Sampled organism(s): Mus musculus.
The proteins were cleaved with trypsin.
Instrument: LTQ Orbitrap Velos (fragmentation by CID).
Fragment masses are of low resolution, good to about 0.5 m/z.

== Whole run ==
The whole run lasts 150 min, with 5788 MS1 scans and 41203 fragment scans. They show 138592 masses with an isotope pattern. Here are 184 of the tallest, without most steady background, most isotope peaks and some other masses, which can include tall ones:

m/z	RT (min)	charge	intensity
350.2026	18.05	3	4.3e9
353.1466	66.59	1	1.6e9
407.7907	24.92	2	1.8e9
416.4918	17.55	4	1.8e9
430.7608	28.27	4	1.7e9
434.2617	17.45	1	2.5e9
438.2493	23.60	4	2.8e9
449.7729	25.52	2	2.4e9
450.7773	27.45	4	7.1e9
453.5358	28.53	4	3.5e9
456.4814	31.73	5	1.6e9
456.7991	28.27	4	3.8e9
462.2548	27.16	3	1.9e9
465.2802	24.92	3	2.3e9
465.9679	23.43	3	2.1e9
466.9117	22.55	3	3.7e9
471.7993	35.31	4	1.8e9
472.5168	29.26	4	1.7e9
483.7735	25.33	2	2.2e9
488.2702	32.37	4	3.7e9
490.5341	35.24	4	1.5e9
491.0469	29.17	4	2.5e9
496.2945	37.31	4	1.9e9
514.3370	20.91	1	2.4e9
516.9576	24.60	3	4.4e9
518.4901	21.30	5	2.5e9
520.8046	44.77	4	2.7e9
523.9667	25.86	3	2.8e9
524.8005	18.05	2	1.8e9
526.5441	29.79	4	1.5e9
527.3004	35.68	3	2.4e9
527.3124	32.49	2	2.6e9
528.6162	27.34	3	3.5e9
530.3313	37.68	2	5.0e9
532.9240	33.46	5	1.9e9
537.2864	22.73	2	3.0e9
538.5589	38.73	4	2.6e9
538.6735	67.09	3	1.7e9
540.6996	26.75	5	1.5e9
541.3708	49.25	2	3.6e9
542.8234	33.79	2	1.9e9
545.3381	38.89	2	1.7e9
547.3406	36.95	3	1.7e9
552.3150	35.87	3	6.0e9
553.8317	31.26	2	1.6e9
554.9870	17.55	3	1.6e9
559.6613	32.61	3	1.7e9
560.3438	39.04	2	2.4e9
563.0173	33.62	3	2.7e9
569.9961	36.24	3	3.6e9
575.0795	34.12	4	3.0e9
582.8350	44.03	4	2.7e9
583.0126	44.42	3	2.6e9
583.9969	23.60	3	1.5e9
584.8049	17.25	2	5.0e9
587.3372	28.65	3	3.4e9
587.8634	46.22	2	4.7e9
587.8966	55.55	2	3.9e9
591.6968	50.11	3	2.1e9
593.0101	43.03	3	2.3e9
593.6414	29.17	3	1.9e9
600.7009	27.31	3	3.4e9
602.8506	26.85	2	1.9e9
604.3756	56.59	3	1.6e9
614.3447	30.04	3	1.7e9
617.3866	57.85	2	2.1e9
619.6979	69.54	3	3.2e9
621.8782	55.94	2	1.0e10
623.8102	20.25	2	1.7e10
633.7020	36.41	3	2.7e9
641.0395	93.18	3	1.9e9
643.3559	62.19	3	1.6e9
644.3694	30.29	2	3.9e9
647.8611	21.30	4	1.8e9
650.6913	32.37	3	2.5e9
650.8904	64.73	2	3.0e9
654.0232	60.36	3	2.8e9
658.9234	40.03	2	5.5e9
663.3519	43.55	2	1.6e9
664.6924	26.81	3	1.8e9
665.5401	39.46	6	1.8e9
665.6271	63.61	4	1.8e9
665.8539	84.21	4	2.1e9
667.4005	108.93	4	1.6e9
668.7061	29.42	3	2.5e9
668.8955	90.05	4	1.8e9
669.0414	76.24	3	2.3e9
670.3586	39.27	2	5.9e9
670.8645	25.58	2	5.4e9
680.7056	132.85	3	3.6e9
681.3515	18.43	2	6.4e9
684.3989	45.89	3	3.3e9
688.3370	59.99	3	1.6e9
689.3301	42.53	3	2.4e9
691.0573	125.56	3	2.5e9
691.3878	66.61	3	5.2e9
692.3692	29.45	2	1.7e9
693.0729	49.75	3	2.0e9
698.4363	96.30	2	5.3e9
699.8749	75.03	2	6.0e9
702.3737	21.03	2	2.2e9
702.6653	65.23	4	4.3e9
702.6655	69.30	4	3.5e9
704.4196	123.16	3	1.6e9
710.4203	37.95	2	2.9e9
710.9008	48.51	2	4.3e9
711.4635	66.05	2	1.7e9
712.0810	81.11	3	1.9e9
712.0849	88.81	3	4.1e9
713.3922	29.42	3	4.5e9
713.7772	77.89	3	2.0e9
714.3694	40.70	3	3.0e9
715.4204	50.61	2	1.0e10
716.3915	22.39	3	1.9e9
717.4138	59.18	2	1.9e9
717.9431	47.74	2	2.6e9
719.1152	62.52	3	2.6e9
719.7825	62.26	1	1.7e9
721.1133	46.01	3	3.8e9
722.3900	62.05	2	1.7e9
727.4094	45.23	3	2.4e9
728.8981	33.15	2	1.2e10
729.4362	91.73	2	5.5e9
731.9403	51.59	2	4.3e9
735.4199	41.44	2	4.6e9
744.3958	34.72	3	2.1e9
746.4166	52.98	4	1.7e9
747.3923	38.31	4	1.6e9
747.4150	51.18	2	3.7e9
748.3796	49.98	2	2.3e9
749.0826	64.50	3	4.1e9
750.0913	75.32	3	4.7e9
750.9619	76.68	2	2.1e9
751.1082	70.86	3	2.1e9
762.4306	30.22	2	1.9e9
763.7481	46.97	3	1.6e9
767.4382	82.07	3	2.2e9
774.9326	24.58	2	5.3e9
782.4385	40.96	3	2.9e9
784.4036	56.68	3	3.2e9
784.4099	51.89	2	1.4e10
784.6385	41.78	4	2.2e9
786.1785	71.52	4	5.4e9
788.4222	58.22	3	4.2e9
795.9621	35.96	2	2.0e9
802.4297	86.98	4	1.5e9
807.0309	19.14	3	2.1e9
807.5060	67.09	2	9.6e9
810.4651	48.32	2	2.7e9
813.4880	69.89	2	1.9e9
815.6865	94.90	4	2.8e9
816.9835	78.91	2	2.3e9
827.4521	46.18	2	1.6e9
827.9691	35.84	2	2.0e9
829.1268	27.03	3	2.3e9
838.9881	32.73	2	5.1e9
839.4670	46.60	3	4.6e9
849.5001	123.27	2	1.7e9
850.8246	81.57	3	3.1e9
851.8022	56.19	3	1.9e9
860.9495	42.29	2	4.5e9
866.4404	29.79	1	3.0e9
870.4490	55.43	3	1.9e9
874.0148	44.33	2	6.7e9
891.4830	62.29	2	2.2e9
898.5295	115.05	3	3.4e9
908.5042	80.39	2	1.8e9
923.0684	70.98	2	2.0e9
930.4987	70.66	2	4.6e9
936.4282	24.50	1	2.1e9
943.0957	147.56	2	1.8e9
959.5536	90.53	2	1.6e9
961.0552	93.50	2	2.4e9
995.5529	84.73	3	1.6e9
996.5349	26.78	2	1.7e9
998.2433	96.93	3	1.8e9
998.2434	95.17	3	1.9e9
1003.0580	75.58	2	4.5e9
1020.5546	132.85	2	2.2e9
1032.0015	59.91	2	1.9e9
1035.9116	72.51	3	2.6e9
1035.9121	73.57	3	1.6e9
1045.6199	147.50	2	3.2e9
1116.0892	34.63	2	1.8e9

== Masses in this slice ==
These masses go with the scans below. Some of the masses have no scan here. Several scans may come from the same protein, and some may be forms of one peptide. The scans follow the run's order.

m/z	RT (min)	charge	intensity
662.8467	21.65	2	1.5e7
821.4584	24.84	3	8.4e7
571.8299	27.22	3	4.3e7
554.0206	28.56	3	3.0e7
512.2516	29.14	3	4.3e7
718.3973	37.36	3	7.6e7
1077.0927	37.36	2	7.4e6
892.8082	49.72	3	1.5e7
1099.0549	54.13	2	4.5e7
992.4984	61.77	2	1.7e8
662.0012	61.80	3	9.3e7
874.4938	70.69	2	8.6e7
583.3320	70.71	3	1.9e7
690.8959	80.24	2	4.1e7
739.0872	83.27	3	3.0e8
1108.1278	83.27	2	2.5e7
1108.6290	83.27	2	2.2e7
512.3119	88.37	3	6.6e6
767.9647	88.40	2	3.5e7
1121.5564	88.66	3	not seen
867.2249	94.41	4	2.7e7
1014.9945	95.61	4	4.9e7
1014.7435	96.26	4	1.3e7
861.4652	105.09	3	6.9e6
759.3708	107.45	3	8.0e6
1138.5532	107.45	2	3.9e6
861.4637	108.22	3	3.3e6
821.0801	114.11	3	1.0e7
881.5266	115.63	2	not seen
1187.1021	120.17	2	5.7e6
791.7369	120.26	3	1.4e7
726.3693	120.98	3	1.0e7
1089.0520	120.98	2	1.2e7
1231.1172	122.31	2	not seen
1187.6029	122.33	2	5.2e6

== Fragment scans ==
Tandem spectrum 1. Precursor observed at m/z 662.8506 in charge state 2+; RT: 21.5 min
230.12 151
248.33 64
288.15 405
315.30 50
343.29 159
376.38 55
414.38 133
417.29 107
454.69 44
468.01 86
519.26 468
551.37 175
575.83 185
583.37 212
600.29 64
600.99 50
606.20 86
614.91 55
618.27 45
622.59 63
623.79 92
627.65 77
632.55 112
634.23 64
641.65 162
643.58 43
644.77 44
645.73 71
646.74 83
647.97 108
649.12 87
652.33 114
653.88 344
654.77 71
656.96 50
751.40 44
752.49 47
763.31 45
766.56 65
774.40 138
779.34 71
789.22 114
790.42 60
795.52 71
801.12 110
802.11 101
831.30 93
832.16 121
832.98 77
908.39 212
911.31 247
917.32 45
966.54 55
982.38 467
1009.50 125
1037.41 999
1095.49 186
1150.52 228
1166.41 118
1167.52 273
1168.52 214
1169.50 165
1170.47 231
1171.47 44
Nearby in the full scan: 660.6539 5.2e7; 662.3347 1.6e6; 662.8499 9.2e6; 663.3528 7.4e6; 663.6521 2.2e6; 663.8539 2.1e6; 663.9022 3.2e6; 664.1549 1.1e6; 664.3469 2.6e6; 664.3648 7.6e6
Matched peaks: 288.15 (y2 +LR), 417.29 (y3 +E), 774.40 (y5 +C[+125.0477]E), 911.31 (y6 +H), 982.38 (y7 +A), 343.29 (b1 +[+229.1629]-L), 414.38 (b2 +A), 551.37 (b3 +H), 779.34 (b4 +C[+125.0477]), 908.39 (b5 +E), 454.69 (b5²⁺), 1037.41 (b6 +E), 519.26 (b6²⁺), 1150.52 (b7 +L), 575.83 (b7²⁺), 315.30 (a1), 751.40 (a4), 1009.50 (a6), 653.88 (parent-H2O²⁺)
Best candidate: [+229.1629]-LAHC[+125.0477]EELR
Conf.: 99%

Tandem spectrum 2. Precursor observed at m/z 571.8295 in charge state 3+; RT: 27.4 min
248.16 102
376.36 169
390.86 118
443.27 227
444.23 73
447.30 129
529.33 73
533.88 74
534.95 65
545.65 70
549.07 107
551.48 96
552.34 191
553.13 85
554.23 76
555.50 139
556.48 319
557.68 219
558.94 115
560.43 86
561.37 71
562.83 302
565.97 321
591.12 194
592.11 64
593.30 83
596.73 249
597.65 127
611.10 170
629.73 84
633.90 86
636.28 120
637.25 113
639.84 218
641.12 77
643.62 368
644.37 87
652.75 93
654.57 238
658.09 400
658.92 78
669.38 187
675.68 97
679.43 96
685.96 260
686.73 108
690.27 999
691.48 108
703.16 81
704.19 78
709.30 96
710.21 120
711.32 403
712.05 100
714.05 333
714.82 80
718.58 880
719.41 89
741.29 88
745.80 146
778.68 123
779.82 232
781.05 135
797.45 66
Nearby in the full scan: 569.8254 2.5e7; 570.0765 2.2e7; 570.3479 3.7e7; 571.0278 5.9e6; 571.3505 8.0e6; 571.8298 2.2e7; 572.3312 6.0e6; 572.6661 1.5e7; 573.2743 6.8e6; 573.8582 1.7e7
Matched peaks: nothing assigned
Best candidate: no reliable match

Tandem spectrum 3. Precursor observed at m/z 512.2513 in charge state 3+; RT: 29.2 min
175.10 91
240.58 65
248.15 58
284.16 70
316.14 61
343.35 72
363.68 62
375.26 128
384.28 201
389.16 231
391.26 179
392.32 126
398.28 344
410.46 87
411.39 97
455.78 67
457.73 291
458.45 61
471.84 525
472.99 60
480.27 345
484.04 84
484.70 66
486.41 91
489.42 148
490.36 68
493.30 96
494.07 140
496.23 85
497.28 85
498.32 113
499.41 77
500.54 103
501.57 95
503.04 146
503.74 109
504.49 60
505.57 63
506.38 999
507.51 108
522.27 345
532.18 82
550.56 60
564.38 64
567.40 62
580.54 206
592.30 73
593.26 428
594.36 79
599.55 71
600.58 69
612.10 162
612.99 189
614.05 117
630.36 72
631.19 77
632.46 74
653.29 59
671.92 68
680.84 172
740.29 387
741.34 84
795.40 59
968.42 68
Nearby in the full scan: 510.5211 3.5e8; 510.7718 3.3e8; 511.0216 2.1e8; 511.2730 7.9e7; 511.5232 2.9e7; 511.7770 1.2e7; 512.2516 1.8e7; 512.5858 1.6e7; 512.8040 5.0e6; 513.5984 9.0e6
Matched peaks: 175.10 (y1 +R), 391.26 (y3 +TD), 522.27 (y4 +M), 593.26 (y5 +A), 740.29 (y6 +F), 968.42 (y7 +C[+125.0477]), 484.70 (y7²⁺), 343.35 (b1 +[+229.1629]-I), 480.27 (b2 +H), 567.40 (b3 +S), 284.16 (b3²⁺), 795.40 (b4 +C[+125.0477]), 471.84 (b5²⁺ +F), 680.84 (b9²⁺), 498.32 (b6-H2O²⁺), 671.92 (b9-H2O²⁺), 398.28 (b4²⁺ or y9³⁺), 506.38 (parent-H2O³⁺), 594.36 (y5 isotope), 741.34 (y6 isotope)
Best candidate: [+229.1629]-IHSC[+125.0477]FAMTDR
Conf.: 99%

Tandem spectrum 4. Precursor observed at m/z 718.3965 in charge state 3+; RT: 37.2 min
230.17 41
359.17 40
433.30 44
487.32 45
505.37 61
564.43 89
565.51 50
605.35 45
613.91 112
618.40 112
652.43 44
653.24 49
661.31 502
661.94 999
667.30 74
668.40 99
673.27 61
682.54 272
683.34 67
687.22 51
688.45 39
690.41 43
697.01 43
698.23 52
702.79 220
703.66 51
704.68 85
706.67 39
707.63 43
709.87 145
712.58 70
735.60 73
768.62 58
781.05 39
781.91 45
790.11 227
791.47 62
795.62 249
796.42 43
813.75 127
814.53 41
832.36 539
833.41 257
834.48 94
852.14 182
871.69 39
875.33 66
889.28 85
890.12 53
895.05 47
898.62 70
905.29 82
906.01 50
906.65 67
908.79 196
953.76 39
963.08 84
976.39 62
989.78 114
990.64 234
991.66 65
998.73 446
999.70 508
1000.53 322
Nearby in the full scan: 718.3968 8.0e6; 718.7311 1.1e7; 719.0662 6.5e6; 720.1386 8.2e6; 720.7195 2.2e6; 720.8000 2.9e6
Matched peaks: 564.43 (y4), 661.31 (y9²⁺), 768.62 (y11²⁺ +VD), 359.17 (b1 +[+229.1629]-E), 487.32 (b2 +Q), 618.40 (b3 +M), 832.36 (b5 +VD), 682.54 (b8²⁺ +SSK[+229.1629]), 795.62 (b10²⁺ +PE), 852.14 (b11²⁺ +L), 908.79 (b12²⁺ +L), 433.30 (y3-H2O), 709.87 (y10-H2O²⁺), 833.41 (b5 isotope)
Best candidate: [+229.1629]-EQMVDSSK[+229.1629]PELLYR
Conf.: 99%

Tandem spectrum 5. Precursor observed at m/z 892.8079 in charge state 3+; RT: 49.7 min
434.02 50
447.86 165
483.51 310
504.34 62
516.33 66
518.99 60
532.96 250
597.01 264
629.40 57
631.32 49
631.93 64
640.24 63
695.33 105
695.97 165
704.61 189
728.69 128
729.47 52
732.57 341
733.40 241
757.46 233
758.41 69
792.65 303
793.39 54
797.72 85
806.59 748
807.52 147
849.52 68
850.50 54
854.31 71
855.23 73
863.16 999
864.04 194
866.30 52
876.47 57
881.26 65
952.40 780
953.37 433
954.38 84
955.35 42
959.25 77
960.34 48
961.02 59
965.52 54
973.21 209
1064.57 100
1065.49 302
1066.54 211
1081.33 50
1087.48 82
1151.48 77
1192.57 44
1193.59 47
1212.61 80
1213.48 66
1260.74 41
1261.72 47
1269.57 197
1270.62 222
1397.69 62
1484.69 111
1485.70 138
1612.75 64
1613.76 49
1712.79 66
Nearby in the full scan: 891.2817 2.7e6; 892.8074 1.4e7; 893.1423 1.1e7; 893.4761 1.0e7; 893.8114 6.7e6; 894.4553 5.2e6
Matched peaks: 504.34 (y2 +QK[+229.1629]), 952.40 (y5 +GYC[+125.0477]), 1065.49 (y6 +I), 1212.61 (y7 +F), 1269.57 (y8 +G), 1397.69 (y9 +Q), 1484.69 (y10 +S), 1612.75 (y11 +Q), 516.33 (b3 +[+229.1629]-SAQ), 629.40 (b4 +L), 757.46 (b5 +Q), 447.86 (b6²⁺ +H), 965.52 (b7 +A), 483.51 (b7²⁺), 1064.57 (b8 +V), 532.96 (b8²⁺), 1192.57 (b9 +Q), 597.01 (b9²⁺), 640.24 (b10²⁺ +S), 704.61 (b11²⁺ +Q), 806.59 (b13²⁺ +GF), 863.16 (b14²⁺ +I), 973.21 (b16²⁺ +GY), 1087.48 (b17²⁺ +C[+125.0477]), 1151.48 (b18²⁺ +Q), 876.47 (b6-H2O), 1261.72 (b10-H2O), 631.32 (b10-H2O²⁺), 695.33 (b11-H2O²⁺), 732.57 (b12²⁺ or y3), 758.41 (b5 isotope), 953.37 (y5 isotope), 1066.54 (y6 isotope), 1213.48 (y7 isotope), 1613.76 (y11 isotope)
Best candidate: [+229.1629]-SAQLQHAVQSQGFIGYC[+125.0477]QK[+229.1629]
Conf.: 99%

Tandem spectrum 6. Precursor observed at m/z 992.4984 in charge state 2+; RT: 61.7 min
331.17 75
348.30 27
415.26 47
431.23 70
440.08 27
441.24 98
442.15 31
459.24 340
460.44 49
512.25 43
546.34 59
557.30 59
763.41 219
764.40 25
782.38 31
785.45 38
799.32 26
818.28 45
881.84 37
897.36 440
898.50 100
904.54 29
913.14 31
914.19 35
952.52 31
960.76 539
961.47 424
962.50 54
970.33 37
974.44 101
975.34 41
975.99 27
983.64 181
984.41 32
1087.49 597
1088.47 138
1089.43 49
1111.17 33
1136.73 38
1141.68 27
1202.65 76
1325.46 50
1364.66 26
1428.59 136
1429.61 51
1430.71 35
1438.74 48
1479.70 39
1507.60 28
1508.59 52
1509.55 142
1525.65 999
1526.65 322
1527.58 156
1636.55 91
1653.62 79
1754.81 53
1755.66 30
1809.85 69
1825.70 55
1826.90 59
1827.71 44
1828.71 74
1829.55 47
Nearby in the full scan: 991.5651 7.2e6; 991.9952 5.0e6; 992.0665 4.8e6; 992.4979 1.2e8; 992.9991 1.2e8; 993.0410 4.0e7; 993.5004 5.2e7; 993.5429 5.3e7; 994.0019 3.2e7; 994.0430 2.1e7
Matched peaks: 546.34 (y4), 974.44 (y7 +SC[+125.0477]I), 1087.49 (y8 +I), 1202.65 (y9 +D), 1428.59 (y11 +PE), 1525.65 (y12 +P), 763.41 (y12²⁺), 1653.62 (y13 +Q), 331.17 (b1 +[+229.1629]-T), 459.24 (b2 +Q), 782.38 (b5 +PPE), 897.36 (b6 +D), 1325.46 (b9 +ISC[+125.0477]), 1438.74 (b10 +I), 1509.55 (b11 +A), 1809.85 (b13 +WN), 1507.60 (y12-H2O), 1508.59 (y12-NH3), 1636.55 (y13-NH3), 441.24 (b2-H2O), 431.23 (a2), 983.64 (parent-H2O²⁺), 898.50 (b6 isotope), 975.34 (y7 isotope), 1088.47 (y8 isotope), 1429.61 (y11 isotope), 1526.65 (y12 isotope)
Best candidate: [+229.1629]-TQPPEDISC[+125.0477]IAWNR
Conf.: 99%

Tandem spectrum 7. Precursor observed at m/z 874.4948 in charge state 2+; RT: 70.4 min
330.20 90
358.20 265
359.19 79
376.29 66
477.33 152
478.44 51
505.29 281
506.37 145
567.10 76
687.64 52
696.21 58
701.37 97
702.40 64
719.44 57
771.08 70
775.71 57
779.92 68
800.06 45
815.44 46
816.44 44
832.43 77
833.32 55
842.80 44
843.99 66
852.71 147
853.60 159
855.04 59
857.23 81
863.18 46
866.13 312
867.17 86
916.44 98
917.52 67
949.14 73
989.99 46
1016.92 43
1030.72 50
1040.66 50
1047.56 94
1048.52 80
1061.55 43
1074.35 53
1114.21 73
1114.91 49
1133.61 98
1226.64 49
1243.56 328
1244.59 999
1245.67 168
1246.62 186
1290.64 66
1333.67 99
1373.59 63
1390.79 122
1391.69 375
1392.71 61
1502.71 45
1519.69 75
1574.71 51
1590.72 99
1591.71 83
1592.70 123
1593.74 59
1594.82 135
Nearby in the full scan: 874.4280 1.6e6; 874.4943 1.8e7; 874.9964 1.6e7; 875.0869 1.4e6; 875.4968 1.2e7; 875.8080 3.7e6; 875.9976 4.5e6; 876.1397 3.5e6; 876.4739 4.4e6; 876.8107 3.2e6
Matched peaks: 1047.56 (y9), 1243.56 (y11 +PV), 1390.79 (y12 +F), 358.20 (b1 +[+229.1629]-Q), 505.29 (b2 +F), 701.37 (b4 +PV), 832.43 (b5 +M), 1061.55 (b7 +TQ), 1245.67 (b9 +AI), 1226.64 (y11-NH3), 330.20 (a1), 477.33 (a2), 916.44 (y8 or b6-NH3), 359.19 (b1 isotope)
Best candidate: [+229.1629]-QFPVMTQAISQIR
Conf.: 99%

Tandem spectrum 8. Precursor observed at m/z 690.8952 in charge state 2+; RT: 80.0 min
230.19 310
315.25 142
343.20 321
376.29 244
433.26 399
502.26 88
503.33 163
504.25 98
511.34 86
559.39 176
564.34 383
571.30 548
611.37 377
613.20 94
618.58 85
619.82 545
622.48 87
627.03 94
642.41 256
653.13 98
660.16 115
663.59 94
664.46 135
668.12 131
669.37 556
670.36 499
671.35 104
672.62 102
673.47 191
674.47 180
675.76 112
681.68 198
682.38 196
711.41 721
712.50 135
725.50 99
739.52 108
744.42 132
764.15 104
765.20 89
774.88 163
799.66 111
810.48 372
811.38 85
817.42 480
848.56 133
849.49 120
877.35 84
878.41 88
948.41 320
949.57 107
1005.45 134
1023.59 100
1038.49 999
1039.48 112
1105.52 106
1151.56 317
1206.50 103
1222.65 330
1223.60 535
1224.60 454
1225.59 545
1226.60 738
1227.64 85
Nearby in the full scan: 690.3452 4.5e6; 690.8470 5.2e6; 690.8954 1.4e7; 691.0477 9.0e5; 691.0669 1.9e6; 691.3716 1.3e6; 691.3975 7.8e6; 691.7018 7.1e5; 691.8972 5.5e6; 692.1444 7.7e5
Matched peaks: 376.29 (y1 +K[+229.1629]), 433.26 (y2 +G), 564.34 (y3 +M), 711.41 (y4 +F), 810.48 (y5 +V), 1038.49 (y6 +C[+125.0477]), 343.20 (b1 +[+229.1629]-L), 571.30 (b2 +C[+125.0477]), 817.42 (b4 +VF), 948.41 (b5 +M), 1005.45 (b6 +G), 315.25 (a1), 642.41 (a3), 712.50 (y4 isotope), 811.38 (y5 isotope), 949.57 (b5 isotope), 1039.48 (y6 isotope)
Best candidate: [+229.1629]-LC[+125.0477]VFMGK[+229.1629]
Conf.: 99%

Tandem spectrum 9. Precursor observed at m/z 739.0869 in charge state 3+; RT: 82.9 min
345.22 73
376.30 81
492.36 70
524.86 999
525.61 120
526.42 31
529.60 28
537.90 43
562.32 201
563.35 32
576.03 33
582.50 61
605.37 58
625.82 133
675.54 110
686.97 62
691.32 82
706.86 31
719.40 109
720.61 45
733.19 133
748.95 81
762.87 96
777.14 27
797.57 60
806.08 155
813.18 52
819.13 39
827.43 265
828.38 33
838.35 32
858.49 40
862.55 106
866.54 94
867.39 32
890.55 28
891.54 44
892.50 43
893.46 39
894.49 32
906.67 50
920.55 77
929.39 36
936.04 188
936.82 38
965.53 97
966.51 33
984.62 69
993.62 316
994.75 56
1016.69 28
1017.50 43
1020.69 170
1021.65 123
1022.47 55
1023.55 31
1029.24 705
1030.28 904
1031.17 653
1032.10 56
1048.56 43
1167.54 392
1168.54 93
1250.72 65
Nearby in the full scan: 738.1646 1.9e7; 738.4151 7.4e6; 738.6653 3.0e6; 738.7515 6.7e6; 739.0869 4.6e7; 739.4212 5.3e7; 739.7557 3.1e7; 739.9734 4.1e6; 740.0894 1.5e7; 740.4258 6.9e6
Matched peaks: 376.30 (y1 +K[+229.1629]), 562.32 (y2 +W), 691.32 (y3 +E), 1048.56 (y4 +K[+229.1629]), 524.86 (y4²⁺), 1250.72 (y6 +SD), 625.82 (y6²⁺), 675.54 (y7²⁺ +V), 748.95 (y8²⁺ +F), 806.08 (y9²⁺ +N), 862.55 (y10²⁺ +I), 936.04 (y11²⁺ +F), 345.22 (b1 +[+229.1629]-D), 492.36 (b2 +F), 605.37 (b3 +I), 719.40 (b4 +N), 866.54 (b5 +F), 965.53 (b6 +V), 1167.54 (b8 +SD), 762.87 (b9²⁺ +K[+229.1629]), 827.43 (b10²⁺ +E), 920.55 (b11²⁺ +W), 733.19 (parent-H2O³⁺), 563.35 (y2 isotope), 867.39 (b5 isotope), 966.51 (b6 isotope), 1168.54 (b8 isotope)
Best candidate: [+229.1629]-DFINFVSDK[+229.1629]EWK[+229.1629]
Conf.: 99%

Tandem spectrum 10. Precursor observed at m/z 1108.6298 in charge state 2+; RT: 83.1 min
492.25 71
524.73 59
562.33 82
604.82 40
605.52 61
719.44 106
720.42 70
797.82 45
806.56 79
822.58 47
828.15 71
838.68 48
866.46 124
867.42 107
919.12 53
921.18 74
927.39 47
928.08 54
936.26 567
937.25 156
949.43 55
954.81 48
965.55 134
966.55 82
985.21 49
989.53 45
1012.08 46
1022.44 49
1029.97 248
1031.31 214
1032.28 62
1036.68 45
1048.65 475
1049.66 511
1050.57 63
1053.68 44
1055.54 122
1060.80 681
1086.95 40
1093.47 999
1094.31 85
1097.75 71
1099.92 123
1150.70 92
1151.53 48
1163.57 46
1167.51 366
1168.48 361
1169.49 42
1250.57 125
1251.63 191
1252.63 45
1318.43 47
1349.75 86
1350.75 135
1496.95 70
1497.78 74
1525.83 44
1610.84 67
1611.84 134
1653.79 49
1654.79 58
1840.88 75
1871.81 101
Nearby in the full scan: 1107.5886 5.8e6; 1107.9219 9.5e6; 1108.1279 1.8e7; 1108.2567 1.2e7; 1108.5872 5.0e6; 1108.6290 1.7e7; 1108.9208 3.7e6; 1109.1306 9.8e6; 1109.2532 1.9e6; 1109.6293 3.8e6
Relative to scan 9, the neutral mass is about 1.01 Da heavier. Recurring here: scan 9's b2, y2, y4, y6, y9²⁺ and y11²⁺.
Matched peaks: 562.33 (y2 +WK[+229.1629]), 1048.65 (y4 +K[+229.1629]E), 1163.57 (y5 +D), 1250.57 (y6 +S), 1349.75 (y7 +V), 1496.95 (y8 +F), 1611.84 (y9 +N[+0.9840]), 806.56 (y9²⁺), 1871.81 (y11 +FI), 936.26 (y11²⁺), 492.25 (b2 +[+229.1629]-DF), 867.42 (b5 +IN[+0.9840]F), 1525.83 (b9), 1654.79 (b10 +E), 1840.88 (b11 +W), 949.43 (b6-NH3), 1497.78 (a9), 1099.92 (parent-H2O²⁺)
Best candidate: [+229.1629]-DFIN[+0.9840]FVSDK[+229.1629]EWK[+229.1629]
Conf.: 50%
Close rivals: [+229.1629]-DFINFVSDK[+229.1629]EWK[+229.1629] with an M+1 precursor - 40%
The extra dalton could be deamidation or an isotope peak.

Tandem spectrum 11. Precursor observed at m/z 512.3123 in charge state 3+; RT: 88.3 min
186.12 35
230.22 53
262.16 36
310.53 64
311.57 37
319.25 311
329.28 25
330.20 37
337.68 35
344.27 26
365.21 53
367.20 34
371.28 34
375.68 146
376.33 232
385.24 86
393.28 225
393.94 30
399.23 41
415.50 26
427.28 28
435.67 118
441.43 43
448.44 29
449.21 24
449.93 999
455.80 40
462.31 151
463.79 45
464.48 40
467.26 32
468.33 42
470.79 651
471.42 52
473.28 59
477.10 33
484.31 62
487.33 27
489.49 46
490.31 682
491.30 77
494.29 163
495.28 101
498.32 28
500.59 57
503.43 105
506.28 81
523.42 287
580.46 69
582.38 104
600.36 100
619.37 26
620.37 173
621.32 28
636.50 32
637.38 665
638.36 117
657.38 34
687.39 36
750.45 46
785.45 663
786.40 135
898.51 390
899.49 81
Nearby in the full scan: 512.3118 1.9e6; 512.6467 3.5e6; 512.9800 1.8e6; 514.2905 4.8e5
Matched peaks: 376.33 (y1 +K[+229.1629]), 490.31 (y2 +N), 637.38 (y3 +F), 319.25 (y3²⁺), 750.45 (y4 +I), 375.68 (y4²⁺), 468.33 (y6²⁺ +GQ), 487.33 (b2 +[+229.1629]-WA), 600.36 (b3 +L), 657.38 (b4 +G), 329.28 (b4²⁺), 785.45 (b5 +Q), 393.28 (b5²⁺), 898.51 (b6 +I), 449.93 (b6²⁺), 523.42 (b7²⁺ +F), 580.46 (b8²⁺ +N), 473.28 (y2-NH3), 619.37 (y3-H2O), 620.37 (y3-NH3), 582.38 (b3-H2O), 506.28 (parent-H2O³⁺), 491.30 (y2 isotope), 621.32 (y3-NH3 isotope), 638.36 (y3 isotope), 786.40 (b5 isotope), 899.49 (b6 isotope)
Best candidate: [+229.1629]-WALGQIFNK[+229.1629]
Conf.: 99%

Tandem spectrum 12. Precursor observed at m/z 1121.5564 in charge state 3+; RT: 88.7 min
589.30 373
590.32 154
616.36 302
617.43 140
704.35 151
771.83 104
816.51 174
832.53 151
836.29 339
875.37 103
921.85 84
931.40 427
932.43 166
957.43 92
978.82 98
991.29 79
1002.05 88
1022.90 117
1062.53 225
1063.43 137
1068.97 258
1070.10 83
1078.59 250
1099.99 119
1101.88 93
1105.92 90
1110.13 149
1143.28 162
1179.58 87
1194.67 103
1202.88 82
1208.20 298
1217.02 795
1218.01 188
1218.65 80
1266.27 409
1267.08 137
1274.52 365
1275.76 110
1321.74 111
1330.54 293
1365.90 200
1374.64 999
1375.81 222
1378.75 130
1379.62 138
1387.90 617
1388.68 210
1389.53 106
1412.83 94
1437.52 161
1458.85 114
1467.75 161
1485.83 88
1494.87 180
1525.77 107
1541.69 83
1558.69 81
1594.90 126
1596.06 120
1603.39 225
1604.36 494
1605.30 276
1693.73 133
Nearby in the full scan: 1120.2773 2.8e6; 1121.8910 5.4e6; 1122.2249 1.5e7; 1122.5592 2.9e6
Matched peaks: 589.30 (y3 +VNK[+229.1629]), 704.35 (y4 +D), 832.53 (y5 +Q), 1078.59 (y7 +FV), 1179.58 (y8 +T), 1274.52 (y18²⁺), 1374.64 (y20²⁺ +AE), 616.36 (b4), 816.51 (b6 +AE), 931.40 (b7 +D), 1541.69 (b11), 836.29 (b12²⁺ +E), 1143.28 (b17²⁺), 1266.27 (b19²⁺ +FV), 1387.90 (b21²⁺ +QD), 1378.75 (b21-H2O²⁺), 978.82 (b15²⁺ or y22³⁺), 1217.02 (y17²⁺ or b18²⁺), 590.32 (y3 isotope), 617.43 (b4 isotope), 932.43 (b7 isotope)
Best candidate: [+229.1629]-SIADAEDRC[+125.0477]ILEGNNC[+125.0477]TFVQDVNK[+229.1629]
Conf.: 99%

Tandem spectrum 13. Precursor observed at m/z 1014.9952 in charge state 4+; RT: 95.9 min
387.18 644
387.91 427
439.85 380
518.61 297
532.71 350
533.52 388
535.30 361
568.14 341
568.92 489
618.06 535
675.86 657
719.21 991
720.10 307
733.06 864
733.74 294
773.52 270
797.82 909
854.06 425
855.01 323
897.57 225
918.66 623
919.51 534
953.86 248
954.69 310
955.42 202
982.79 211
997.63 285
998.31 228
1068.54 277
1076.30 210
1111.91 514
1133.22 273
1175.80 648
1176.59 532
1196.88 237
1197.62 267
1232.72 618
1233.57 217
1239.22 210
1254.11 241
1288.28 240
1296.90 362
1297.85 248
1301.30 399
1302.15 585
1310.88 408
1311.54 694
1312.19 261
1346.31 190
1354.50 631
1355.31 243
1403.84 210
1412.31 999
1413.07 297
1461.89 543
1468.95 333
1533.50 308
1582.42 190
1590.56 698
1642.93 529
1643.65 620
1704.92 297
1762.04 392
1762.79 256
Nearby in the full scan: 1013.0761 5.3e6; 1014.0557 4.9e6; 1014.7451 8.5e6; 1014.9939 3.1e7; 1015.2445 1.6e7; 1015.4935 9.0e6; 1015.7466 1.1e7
Matched peaks: 535.30 (y4), 439.85 (y7²⁺ +IDD), 1076.30 (y18²⁺), 1111.91 (y19²⁺ +A), 1175.80 (y20²⁺ +E), 1232.72 (y21²⁺ +I), 1296.90 (y22²⁺ +E), 1354.50 (y23²⁺ +D), 1412.31 (y24²⁺ +D), 1461.89 (y25²⁺ +V), 1642.93 (y28²⁺ +YQA), 773.52 (b3 +[+229.1629]-K[+229.1629]AD), 387.18 (b3²⁺), 532.71 (b5²⁺ +YQ), 618.06 (b7²⁺ +AV), 733.06 (b9²⁺ +DD), 854.06 (b11²⁺ +EI), 918.66 (b12²⁺ +E), 1196.88 (b17²⁺), 1310.88 (b19²⁺ +ID), 1346.31 (b20²⁺ +A), 1403.84 (b21²⁺ +N[+0.9840]), 1590.56 (b24²⁺ +EED), 1762.04 (b27²⁺ +IDD), 1288.28 (y22-H2O²⁺), 897.57 (y23-H2O³⁺ or y15²⁺)
Best candidate: [+229.1629]-K[+229.1629]ADYQAVDDEIEANIEEIDAN[+0.9840]EEDIDDGFRR
Conf.: 60%
Close rivals: [+229.1629]-K[+229.1629]ADYQAVDDEIEAN[+0.9840]IEEIDANEEDIDDGFRR - 25%; [+229.1629]-K[+229.1629]ADYQAVDDEIEANIEEIDANEEDIDDGFRR with an M+1 precursor - 5%

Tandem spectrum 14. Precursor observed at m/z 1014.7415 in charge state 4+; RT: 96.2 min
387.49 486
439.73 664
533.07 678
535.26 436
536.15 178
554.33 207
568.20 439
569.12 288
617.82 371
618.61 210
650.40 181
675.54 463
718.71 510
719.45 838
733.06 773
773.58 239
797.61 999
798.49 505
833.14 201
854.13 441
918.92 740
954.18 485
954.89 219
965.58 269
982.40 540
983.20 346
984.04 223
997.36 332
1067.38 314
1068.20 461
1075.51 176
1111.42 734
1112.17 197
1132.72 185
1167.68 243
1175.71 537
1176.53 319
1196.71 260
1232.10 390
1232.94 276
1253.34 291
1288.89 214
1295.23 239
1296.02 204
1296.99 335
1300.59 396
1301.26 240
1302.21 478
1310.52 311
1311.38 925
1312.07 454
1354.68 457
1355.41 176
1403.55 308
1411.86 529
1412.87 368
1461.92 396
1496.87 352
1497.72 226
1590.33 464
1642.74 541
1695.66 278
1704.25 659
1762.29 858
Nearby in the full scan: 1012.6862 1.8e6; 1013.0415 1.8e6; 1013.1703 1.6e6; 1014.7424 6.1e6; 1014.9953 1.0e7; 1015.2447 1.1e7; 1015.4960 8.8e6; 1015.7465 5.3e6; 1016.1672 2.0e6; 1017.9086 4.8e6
Matched peaks: 535.26 (y4), 650.40 (y5 +D), 439.73 (y7²⁺ +ID), 833.14 (y14²⁺), 1075.51 (y18²⁺), 1111.42 (y19²⁺ +A), 1175.71 (y20²⁺ +E), 1232.10 (y21²⁺ +I), 1296.99 (y22²⁺ +E), 1411.86 (y24²⁺ +DD), 1496.87 (y26²⁺ +AV), 773.58 (b3 +[+229.1629]-K[+229.1629]AD), 387.49 (b3²⁺), 533.07 (b5²⁺ +YQ), 617.82 (b7²⁺ +AV), 675.54 (b8²⁺ +D), 733.06 (b9²⁺ +D), 797.61 (b10²⁺ +E), 854.13 (b11²⁺ +I), 954.18 (b13²⁺ +EA), 1067.38 (b15²⁺ +NI), 1196.71 (b17²⁺ +EE), 1253.34 (b18²⁺ +I), 1310.52 (b19²⁺ +D), 1403.55 (b21²⁺ +AN), 1704.25 (b26²⁺), 536.15 (y4 isotope)
Best candidate: [+229.1629]-K[+229.1629]ADYQAVDDEIEANIEEIDANEEDIDDGFRR
Conf.: 99%

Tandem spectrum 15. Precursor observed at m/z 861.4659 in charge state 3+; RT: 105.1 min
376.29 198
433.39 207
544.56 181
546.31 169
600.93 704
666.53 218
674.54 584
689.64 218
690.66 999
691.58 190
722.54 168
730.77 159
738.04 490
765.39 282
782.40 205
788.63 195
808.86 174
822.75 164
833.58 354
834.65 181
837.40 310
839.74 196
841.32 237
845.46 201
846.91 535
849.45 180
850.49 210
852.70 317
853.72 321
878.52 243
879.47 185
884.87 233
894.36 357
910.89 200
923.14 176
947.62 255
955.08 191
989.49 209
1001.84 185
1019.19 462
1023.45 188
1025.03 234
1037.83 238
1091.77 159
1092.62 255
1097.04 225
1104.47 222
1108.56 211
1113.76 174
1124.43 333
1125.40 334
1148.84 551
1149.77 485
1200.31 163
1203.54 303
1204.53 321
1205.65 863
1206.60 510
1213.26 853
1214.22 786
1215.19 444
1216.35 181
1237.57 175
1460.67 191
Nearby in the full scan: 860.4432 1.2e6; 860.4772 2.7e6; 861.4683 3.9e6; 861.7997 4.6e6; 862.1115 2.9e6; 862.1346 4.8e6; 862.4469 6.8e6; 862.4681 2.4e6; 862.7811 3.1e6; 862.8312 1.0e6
Matched peaks: 376.29 (y1 +K[+229.1629]), 433.39 (y2 +G), 546.31 (y3 +I), 674.54 (y4 +Q), 878.52 (y6 +GF), 1108.56 (y8 +TE), 690.66 (y10²⁺ +RD), 1148.84 (y17²⁺), 989.49 (b6), 1203.54 (b8 +VD), 738.04 (b10²⁺ +RD), 852.70 (b12²⁺ +TE), 955.08 (b14²⁺ +GF), 1019.19 (b15²⁺ +Q), 1104.47 (b17²⁺ +IG), 788.63 (b11²⁺ or y12-H2O²⁺)
Best candidate: [+229.1629]-GITC[+125.0477]FLVDRDTEGFQIGK[+229.1629]
Conf.: 99%

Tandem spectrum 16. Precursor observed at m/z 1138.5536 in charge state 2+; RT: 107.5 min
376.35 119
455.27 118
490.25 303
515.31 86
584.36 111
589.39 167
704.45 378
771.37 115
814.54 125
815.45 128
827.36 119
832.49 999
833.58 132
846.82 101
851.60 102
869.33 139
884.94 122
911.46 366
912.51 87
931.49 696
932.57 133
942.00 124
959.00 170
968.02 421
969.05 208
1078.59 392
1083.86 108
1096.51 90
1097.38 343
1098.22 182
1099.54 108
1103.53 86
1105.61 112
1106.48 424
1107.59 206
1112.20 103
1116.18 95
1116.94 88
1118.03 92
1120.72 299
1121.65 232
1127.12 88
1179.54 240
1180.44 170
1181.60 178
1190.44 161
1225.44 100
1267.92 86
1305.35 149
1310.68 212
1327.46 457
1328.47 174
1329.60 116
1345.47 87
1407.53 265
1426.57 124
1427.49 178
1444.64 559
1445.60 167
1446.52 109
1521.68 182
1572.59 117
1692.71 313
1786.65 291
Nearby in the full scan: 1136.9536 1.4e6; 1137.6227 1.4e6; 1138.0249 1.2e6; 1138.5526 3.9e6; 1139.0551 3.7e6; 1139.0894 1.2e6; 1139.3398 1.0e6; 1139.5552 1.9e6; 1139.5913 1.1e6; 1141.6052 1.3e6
Against scan 12, this peptide measures about 1086.55 Da lighter. Recurring here: scan 12's y3, y4, y5, y7 and y8. Moved by the same mass: that scan's b11 to 455.27 (b3 here).
Matched peaks: 376.35 (y1 +K[+229.1629]), 490.25 (y2 +N), 589.39 (y3 +V), 704.45 (y4 +D), 832.49 (y5 +Q), 931.49 (y6 +V), 1078.59 (y7 +F), 1179.54 (y8 +T), 1407.53 (y9 +C[+125.0477]), 1521.68 (y10 +N), 1692.71 (y12 +GN), 846.82 (y12²⁺), 911.46 (y13²⁺ +E), 968.02 (y14²⁺ +L), 455.27 (b3 +C[+125.0477]IL), 584.36 (b4 +E), 869.33 (b7 +GNN), 1097.38 (b8 +C[+125.0477]), 1345.47 (b10 +TF), 1444.64 (b11 +V), 1572.59 (b12 +Q), 1786.65 (b14 +DV), 815.45 (y5-NH3), 1327.46 (b10-H2O), 1426.57 (b11-H2O), 1427.49 (b11-NH3), 833.58 (y5 isotope), 932.57 (y6 isotope), 1098.22 (b8 isotope), 1445.60 (b11 isotope)
Best candidate: C[+125.0477]ILEGNNC[+125.0477]TFVQDVNK[+229.1629]
Conf.: 99%

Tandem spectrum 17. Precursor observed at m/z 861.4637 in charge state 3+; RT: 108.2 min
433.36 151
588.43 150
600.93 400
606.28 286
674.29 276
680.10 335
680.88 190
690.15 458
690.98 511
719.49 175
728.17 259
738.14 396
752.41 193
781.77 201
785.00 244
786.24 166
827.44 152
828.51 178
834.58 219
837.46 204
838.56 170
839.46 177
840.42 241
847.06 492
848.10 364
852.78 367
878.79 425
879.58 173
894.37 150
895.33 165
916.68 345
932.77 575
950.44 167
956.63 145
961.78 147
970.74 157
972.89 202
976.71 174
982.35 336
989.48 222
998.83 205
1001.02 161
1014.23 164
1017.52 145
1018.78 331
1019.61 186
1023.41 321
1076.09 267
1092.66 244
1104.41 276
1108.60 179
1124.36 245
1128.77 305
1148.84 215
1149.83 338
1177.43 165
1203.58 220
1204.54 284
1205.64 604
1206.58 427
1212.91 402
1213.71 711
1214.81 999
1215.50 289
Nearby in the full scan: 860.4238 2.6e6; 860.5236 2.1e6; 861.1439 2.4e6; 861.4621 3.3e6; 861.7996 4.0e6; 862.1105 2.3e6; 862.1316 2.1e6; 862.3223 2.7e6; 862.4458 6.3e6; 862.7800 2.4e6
Same precursor as scan 15, but 3 min later. Recurring here: that scan's b12²⁺, b15²⁺, b17²⁺, y2, y4, y6, y8 and y17²⁺.
Matched peaks: 433.36 (y2 +GK[+229.1629]), 674.29 (y4 +QI), 878.79 (y6 +GF), 1108.60 (y8 +TE), 690.15 (y10²⁺ +RD), 1148.84 (y17²⁺), 989.48 (b6), 1203.58 (b8 +VD), 738.14 (b10²⁺ +RD), 852.78 (b12²⁺ +TE), 1018.78 (b15²⁺ +GFQ), 1104.41 (b17²⁺ +IG)
Best candidate: [+229.1629]-GITC[+125.0477]FLVDRDTEGFQIGK[+229.1629]
Conf.: 95%

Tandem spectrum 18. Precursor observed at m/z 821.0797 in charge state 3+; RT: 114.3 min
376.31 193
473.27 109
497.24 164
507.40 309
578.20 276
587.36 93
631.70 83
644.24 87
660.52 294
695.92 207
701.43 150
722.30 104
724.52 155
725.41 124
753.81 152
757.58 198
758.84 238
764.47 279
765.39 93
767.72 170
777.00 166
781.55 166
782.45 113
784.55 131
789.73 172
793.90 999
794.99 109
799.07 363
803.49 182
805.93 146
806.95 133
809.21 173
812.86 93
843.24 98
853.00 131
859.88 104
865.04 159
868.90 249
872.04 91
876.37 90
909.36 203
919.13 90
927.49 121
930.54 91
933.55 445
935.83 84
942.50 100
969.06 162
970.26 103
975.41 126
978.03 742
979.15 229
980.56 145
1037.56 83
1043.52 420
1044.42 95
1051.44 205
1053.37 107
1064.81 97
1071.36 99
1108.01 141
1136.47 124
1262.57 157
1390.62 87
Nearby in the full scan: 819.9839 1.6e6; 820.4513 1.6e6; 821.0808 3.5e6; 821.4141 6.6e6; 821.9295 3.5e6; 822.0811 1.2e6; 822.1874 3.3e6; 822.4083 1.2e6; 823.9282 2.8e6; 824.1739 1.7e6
Matched peaks: 376.31 (y1 +K[+229.1629]), 507.40 (y2 +M), 578.20 (y3 +A), 927.49 (y6 +DSF), 975.41 (b6), 1262.57 (b9 +SEA), 660.52 (b10²⁺ +G), 1390.62 (b11 +A), 695.92 (b11²⁺), 724.52 (b12²⁺ +G), 868.90 (b15²⁺ +SDS), 942.50 (b16²⁺ +F), 978.03 (b17²⁺ +A), 1043.52 (b18²⁺ +M), 933.55 (b16-H2O²⁺)
Best candidate: [+229.1629]-LGSFC[+125.0477]LSEAGAGSDSFAMK[+229.1629]
Conf.: 99%

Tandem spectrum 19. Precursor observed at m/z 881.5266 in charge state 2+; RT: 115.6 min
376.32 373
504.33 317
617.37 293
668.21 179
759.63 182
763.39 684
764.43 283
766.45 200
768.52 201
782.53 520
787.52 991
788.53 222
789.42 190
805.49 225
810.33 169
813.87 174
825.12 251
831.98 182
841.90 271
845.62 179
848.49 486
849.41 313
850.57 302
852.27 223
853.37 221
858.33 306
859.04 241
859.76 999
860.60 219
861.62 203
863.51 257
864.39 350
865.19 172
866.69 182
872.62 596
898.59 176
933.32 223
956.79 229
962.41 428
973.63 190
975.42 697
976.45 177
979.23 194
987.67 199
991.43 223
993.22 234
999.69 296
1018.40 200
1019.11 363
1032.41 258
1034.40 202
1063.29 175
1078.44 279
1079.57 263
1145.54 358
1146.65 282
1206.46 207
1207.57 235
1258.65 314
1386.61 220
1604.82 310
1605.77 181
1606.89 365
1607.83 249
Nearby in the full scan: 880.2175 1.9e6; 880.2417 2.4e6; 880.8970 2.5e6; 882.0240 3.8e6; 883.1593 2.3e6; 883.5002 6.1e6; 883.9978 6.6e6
Matched peaks: 376.32 (y1 +K[+229.1629]), 504.33 (y2 +Q), 617.37 (y3 +I), 787.52 (y5 +GL), 999.69 (y7 +LV), 763.39 (b4), 975.42 (b6 +LV), 1032.41 (b7 +G), 1145.54 (b8 +L), 1258.65 (b9 +I), 1386.61 (b10 +Q), 858.33 (b5-H2O), 872.62 (parent-H2O²⁺), 764.43 (b4 isotope), 788.53 (y5 isotope), 976.45 (b6 isotope)
Best candidate: [+229.1629]-GC[+125.0477]TFLVGLIQK[+229.1629]
Conf.: 99%

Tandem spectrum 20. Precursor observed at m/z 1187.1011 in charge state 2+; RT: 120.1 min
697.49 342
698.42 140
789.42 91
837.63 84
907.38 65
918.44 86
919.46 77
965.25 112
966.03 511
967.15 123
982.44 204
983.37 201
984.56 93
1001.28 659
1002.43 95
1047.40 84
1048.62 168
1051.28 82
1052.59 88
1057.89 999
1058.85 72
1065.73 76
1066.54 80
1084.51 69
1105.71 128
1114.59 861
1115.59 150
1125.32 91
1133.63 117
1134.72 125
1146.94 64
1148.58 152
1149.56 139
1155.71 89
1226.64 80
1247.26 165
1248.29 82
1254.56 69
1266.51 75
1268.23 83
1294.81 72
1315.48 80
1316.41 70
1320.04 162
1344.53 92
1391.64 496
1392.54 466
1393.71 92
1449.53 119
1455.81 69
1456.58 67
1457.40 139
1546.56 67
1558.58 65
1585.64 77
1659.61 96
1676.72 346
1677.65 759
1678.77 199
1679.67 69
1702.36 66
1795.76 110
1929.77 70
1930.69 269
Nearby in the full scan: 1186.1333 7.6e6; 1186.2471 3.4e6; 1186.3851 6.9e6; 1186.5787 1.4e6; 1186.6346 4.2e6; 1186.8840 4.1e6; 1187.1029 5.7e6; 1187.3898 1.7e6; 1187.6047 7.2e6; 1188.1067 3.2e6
Matched peaks: 697.49 (y7), 982.44 (y9 +GC[+125.0477]), 1455.81 (y14), 789.42 (b5), 918.44 (b6 +E), 1047.40 (b7 +E), 1148.58 (b8 +T), 1391.64 (b11 +GGE), 1676.72 (b13 +GC[+125.0477]), 1929.77 (b16 +PGV), 907.38 (y8-H2O), 698.42 (y7 isotope), 1149.56 (b8 isotope), 1392.54 (b11 isotope)
Best candidate: [+229.1629]-FTTPIEETGGEGC[+125.0477]PGVALIQ
Conf.: 90%

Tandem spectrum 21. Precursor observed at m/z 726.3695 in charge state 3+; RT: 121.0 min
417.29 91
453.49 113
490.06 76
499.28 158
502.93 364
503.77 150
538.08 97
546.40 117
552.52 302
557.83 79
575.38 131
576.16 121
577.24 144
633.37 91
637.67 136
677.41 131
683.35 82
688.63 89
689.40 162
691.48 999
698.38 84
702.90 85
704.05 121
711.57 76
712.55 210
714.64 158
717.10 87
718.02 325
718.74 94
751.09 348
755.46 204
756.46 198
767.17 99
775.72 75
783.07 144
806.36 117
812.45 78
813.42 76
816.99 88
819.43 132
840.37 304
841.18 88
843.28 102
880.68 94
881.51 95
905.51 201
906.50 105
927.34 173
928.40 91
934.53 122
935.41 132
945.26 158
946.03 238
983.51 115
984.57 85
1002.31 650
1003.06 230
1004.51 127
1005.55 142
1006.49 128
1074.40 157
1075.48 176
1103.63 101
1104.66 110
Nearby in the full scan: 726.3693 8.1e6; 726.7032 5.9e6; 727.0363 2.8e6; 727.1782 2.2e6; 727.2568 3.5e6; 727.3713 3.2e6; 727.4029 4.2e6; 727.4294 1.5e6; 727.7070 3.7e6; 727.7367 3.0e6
Matched peaks: 417.29 (y3 +EIR), 546.40 (y4 +E), 677.41 (y5 +M), 806.36 (y6 +E), 934.53 (y7 +Q), 711.57 (y11²⁺), 755.46 (b5), 983.51 (b7 +PM), 557.83 (b8²⁺ +M), 751.09 (b11²⁺ +EQE), 1002.31 (b15²⁺), 499.28 (a3), 984.57 (b7 isotope)
Best candidate: [+229.1629]-LLALDPMMEQEMEEIR
Conf.: 90%

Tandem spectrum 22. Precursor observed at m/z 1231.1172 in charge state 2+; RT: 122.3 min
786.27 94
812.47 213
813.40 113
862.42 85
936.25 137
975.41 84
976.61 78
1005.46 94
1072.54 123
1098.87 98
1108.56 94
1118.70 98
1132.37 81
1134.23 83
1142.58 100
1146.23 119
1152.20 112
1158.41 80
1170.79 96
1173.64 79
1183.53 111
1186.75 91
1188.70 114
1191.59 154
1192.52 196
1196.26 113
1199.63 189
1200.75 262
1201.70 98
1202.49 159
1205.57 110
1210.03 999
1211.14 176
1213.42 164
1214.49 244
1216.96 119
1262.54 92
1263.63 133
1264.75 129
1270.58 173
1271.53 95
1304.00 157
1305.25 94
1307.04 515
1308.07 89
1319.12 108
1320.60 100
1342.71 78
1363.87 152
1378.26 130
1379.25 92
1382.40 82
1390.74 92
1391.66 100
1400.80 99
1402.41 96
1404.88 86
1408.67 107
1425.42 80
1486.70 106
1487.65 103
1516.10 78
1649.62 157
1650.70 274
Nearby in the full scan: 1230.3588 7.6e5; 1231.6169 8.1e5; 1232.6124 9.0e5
Same neutral mass as scan 18, at another charge, but 8 min later. The peaks in common include scan 18's b6, b9 and b11.
Matched peaks: 812.47 (y5), 1142.58 (y9), 1199.63 (y10 +G), 1270.58 (y11 +A), 1486.70 (y13 +SE), 862.42 (b5), 975.41 (b6 +L), 1191.59 (b8 +SE), 1262.54 (b9 +A), 1390.74 (b11 +GA), 1173.64 (b8-H2O), 813.40 (y5 isotope), 1271.53 (y11 isotope), 1391.66 (b11 isotope), 1487.65 (y13 isotope)
Best candidate: [+229.1629]-LGSFC[+125.0477]LSEAGAGSDSFAMK[+229.1629]
Conf.: 90%

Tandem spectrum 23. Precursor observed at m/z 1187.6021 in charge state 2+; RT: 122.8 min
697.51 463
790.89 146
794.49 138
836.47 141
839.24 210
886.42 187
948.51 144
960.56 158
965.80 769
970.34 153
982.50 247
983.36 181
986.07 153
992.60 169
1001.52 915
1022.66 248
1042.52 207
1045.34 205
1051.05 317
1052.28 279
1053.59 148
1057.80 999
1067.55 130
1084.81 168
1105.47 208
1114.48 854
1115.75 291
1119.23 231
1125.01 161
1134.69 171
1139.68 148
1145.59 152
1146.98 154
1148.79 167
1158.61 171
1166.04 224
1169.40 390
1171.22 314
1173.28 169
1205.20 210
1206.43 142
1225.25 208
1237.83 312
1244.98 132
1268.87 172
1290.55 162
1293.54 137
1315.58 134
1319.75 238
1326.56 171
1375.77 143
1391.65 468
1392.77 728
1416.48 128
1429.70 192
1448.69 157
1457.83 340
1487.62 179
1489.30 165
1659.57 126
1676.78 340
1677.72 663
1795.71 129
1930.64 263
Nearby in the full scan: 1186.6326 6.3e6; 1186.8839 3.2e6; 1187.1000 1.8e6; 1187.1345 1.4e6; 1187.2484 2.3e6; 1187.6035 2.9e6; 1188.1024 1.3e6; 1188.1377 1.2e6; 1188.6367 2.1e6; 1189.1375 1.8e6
Matched peaks: 697.51 (y7), 982.50 (y9 +GC[+125.0477]), 1326.56 (y13), 1148.79 (b8), 1391.65 (b11 +GGE), 1448.69 (b12 +G), 1676.78 (b13 +C[+125.0477]), 983.36 (y9 isotope)
Best candidate: [+229.1629]-FTTPIEETGGEGC[+125.0477]PGVALIQ with an M+1 precursor
Conf.: 70%

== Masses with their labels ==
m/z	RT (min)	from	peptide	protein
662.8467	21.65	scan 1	[+229.1629]-LAHC[+125.0477]EELR	Eif5b
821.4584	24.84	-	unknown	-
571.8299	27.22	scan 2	unknown	-
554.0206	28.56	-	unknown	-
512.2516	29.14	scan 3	[+229.1629]-IHSC[+125.0477]FAMTDR	a variant or close relative of Acad10
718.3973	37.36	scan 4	[+229.1629]-EQMVDSSK[+229.1629]PELLYR	Mgat1
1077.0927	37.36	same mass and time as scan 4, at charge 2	[+229.1629]-EQMVDSSK[+229.1629]PELLYR	Mgat1
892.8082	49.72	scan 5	[+229.1629]-SAQLQHAVQSQGFIGYC[+125.0477]QK[+229.1629]	Sec31a
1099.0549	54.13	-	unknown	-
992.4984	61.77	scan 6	[+229.1629]-TQPPEDISC[+125.0477]IAWNR	Sec31a
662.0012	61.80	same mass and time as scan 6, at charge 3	[+229.1629]-TQPPEDISC[+125.0477]IAWNR	Sec31a
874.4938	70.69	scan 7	[+229.1629]-QFPVMTQAISQIR	Acad10
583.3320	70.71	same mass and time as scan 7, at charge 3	[+229.1629]-QFPVMTQAISQIR	Acad10
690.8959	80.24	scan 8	[+229.1629]-LC[+125.0477]VFMGK[+229.1629]	Acad10
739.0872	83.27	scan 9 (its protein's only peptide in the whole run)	[+229.1629]-DFINFVSDK[+229.1629]EWK[+229.1629]	Tmx1 (rests on one peptide)
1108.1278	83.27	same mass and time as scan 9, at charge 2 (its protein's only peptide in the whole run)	[+229.1629]-DFINFVSDK[+229.1629]EWK[+229.1629]	Tmx1 (rests on one peptide)
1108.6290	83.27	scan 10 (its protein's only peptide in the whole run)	[+229.1629]-DFIN[+0.9840]FVSDK[+229.1629]EWK[+229.1629] (uncertain)	Tmx1 (rests on one peptide)
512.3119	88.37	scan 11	[+229.1629]-WALGQIFNK[+229.1629]	Mgat1
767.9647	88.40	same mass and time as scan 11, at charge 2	[+229.1629]-WALGQIFNK[+229.1629]	Mgat1
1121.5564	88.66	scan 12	[+229.1629]-SIADAEDRC[+125.0477]ILEGNNC[+125.0477]TFVQDVNK[+229.1629]	Mtpap
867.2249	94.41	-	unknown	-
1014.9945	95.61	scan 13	[+229.1629]-K[+229.1629]ADYQAVDDEIEANIEEIDAN[+0.9840]EEDIDDGFRR (modification uncertain)	Capn2
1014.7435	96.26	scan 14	[+229.1629]-K[+229.1629]ADYQAVDDEIEANIEEIDANEEDIDDGFRR	Capn2
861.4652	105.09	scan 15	[+229.1629]-GITC[+125.0477]FLVDRDTEGFQIGK[+229.1629]	Acadsb
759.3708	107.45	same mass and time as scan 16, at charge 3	C[+125.0477]ILEGNNC[+125.0477]TFVQDVNK[+229.1629]	Mtpap
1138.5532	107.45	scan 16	C[+125.0477]ILEGNNC[+125.0477]TFVQDVNK[+229.1629]	Mtpap
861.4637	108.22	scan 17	[+229.1629]-GITC[+125.0477]FLVDRDTEGFQIGK[+229.1629]	Acadsb
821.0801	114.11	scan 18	[+229.1629]-LGSFC[+125.0477]LSEAGAGSDSFAMK[+229.1629]	Acadsb
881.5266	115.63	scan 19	[+229.1629]-GC[+125.0477]TFLVGLIQK[+229.1629]	Capn2
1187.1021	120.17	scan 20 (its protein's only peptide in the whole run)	[+229.1629]-FTTPIEETGGEGC[+125.0477]PGVALIQ	Tnfrsf12a (rests on one peptide)
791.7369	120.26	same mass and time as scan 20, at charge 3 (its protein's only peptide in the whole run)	[+229.1629]-FTTPIEETGGEGC[+125.0477]PGVALIQ	Tnfrsf12a (rests on one peptide)
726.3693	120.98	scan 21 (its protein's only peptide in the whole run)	[+229.1629]-LLALDPMMEQEMEEIR	Stk4 (rests on one peptide)
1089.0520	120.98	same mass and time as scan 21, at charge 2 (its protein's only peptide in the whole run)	[+229.1629]-LLALDPMMEQEMEEIR	Stk4 (rests on one peptide)
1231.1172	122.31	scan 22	[+229.1629]-LGSFC[+125.0477]LSEAGAGSDSFAMK[+229.1629]	Acadsb
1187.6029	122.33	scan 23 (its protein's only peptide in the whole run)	[+229.1629]-FTTPIEETGGEGC[+125.0477]PGVALIQ with an M+1 precursor (uncertain)	Tnfrsf12a, if the peptide is right (rests on one peptide)

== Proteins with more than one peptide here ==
- Scans 3, 7 and 8: 3 peptides of Acyl-CoA dehydrogenase family member 10 (Acad10, Q8K370) or of its close relatives.
- Scans 4 and 11: 2 peptides of Alpha-1,3-mannosyl-glycoprotein 2-beta-N-acetylglucosaminyltransferase (Mgat1, P27808). These scans cover residues 193-201 and 249-262 of its 447 residues.
- Scans 5 and 6: 2 peptides of Protein transport protein Sec31A (Sec31a, Q3UPL0). These scans cover residues 165-178 and 441-459 of its 1230 residues.
- Scans 12 and 16: 2 peptides of Poly(A) RNA polymerase, mitochondrial (Mtpap, Q9D0D3). These scans cover residues 407-430 of its 585 residues.
- Scans 13, 14 and 19: 2 peptides of Calpain-2 catalytic subunit (Capn2, O08529). These scans cover residues 404-414 and 506-536 of its 700 residues.
- Scans 15, 17, 18 and 22: 2 peptides of Short/branched chain specific acyl-CoA dehydrogenase, mitochondrial (Acadsb, Q9DBL1). These scans cover residues 171-189 and 231-248 of its 432 residues.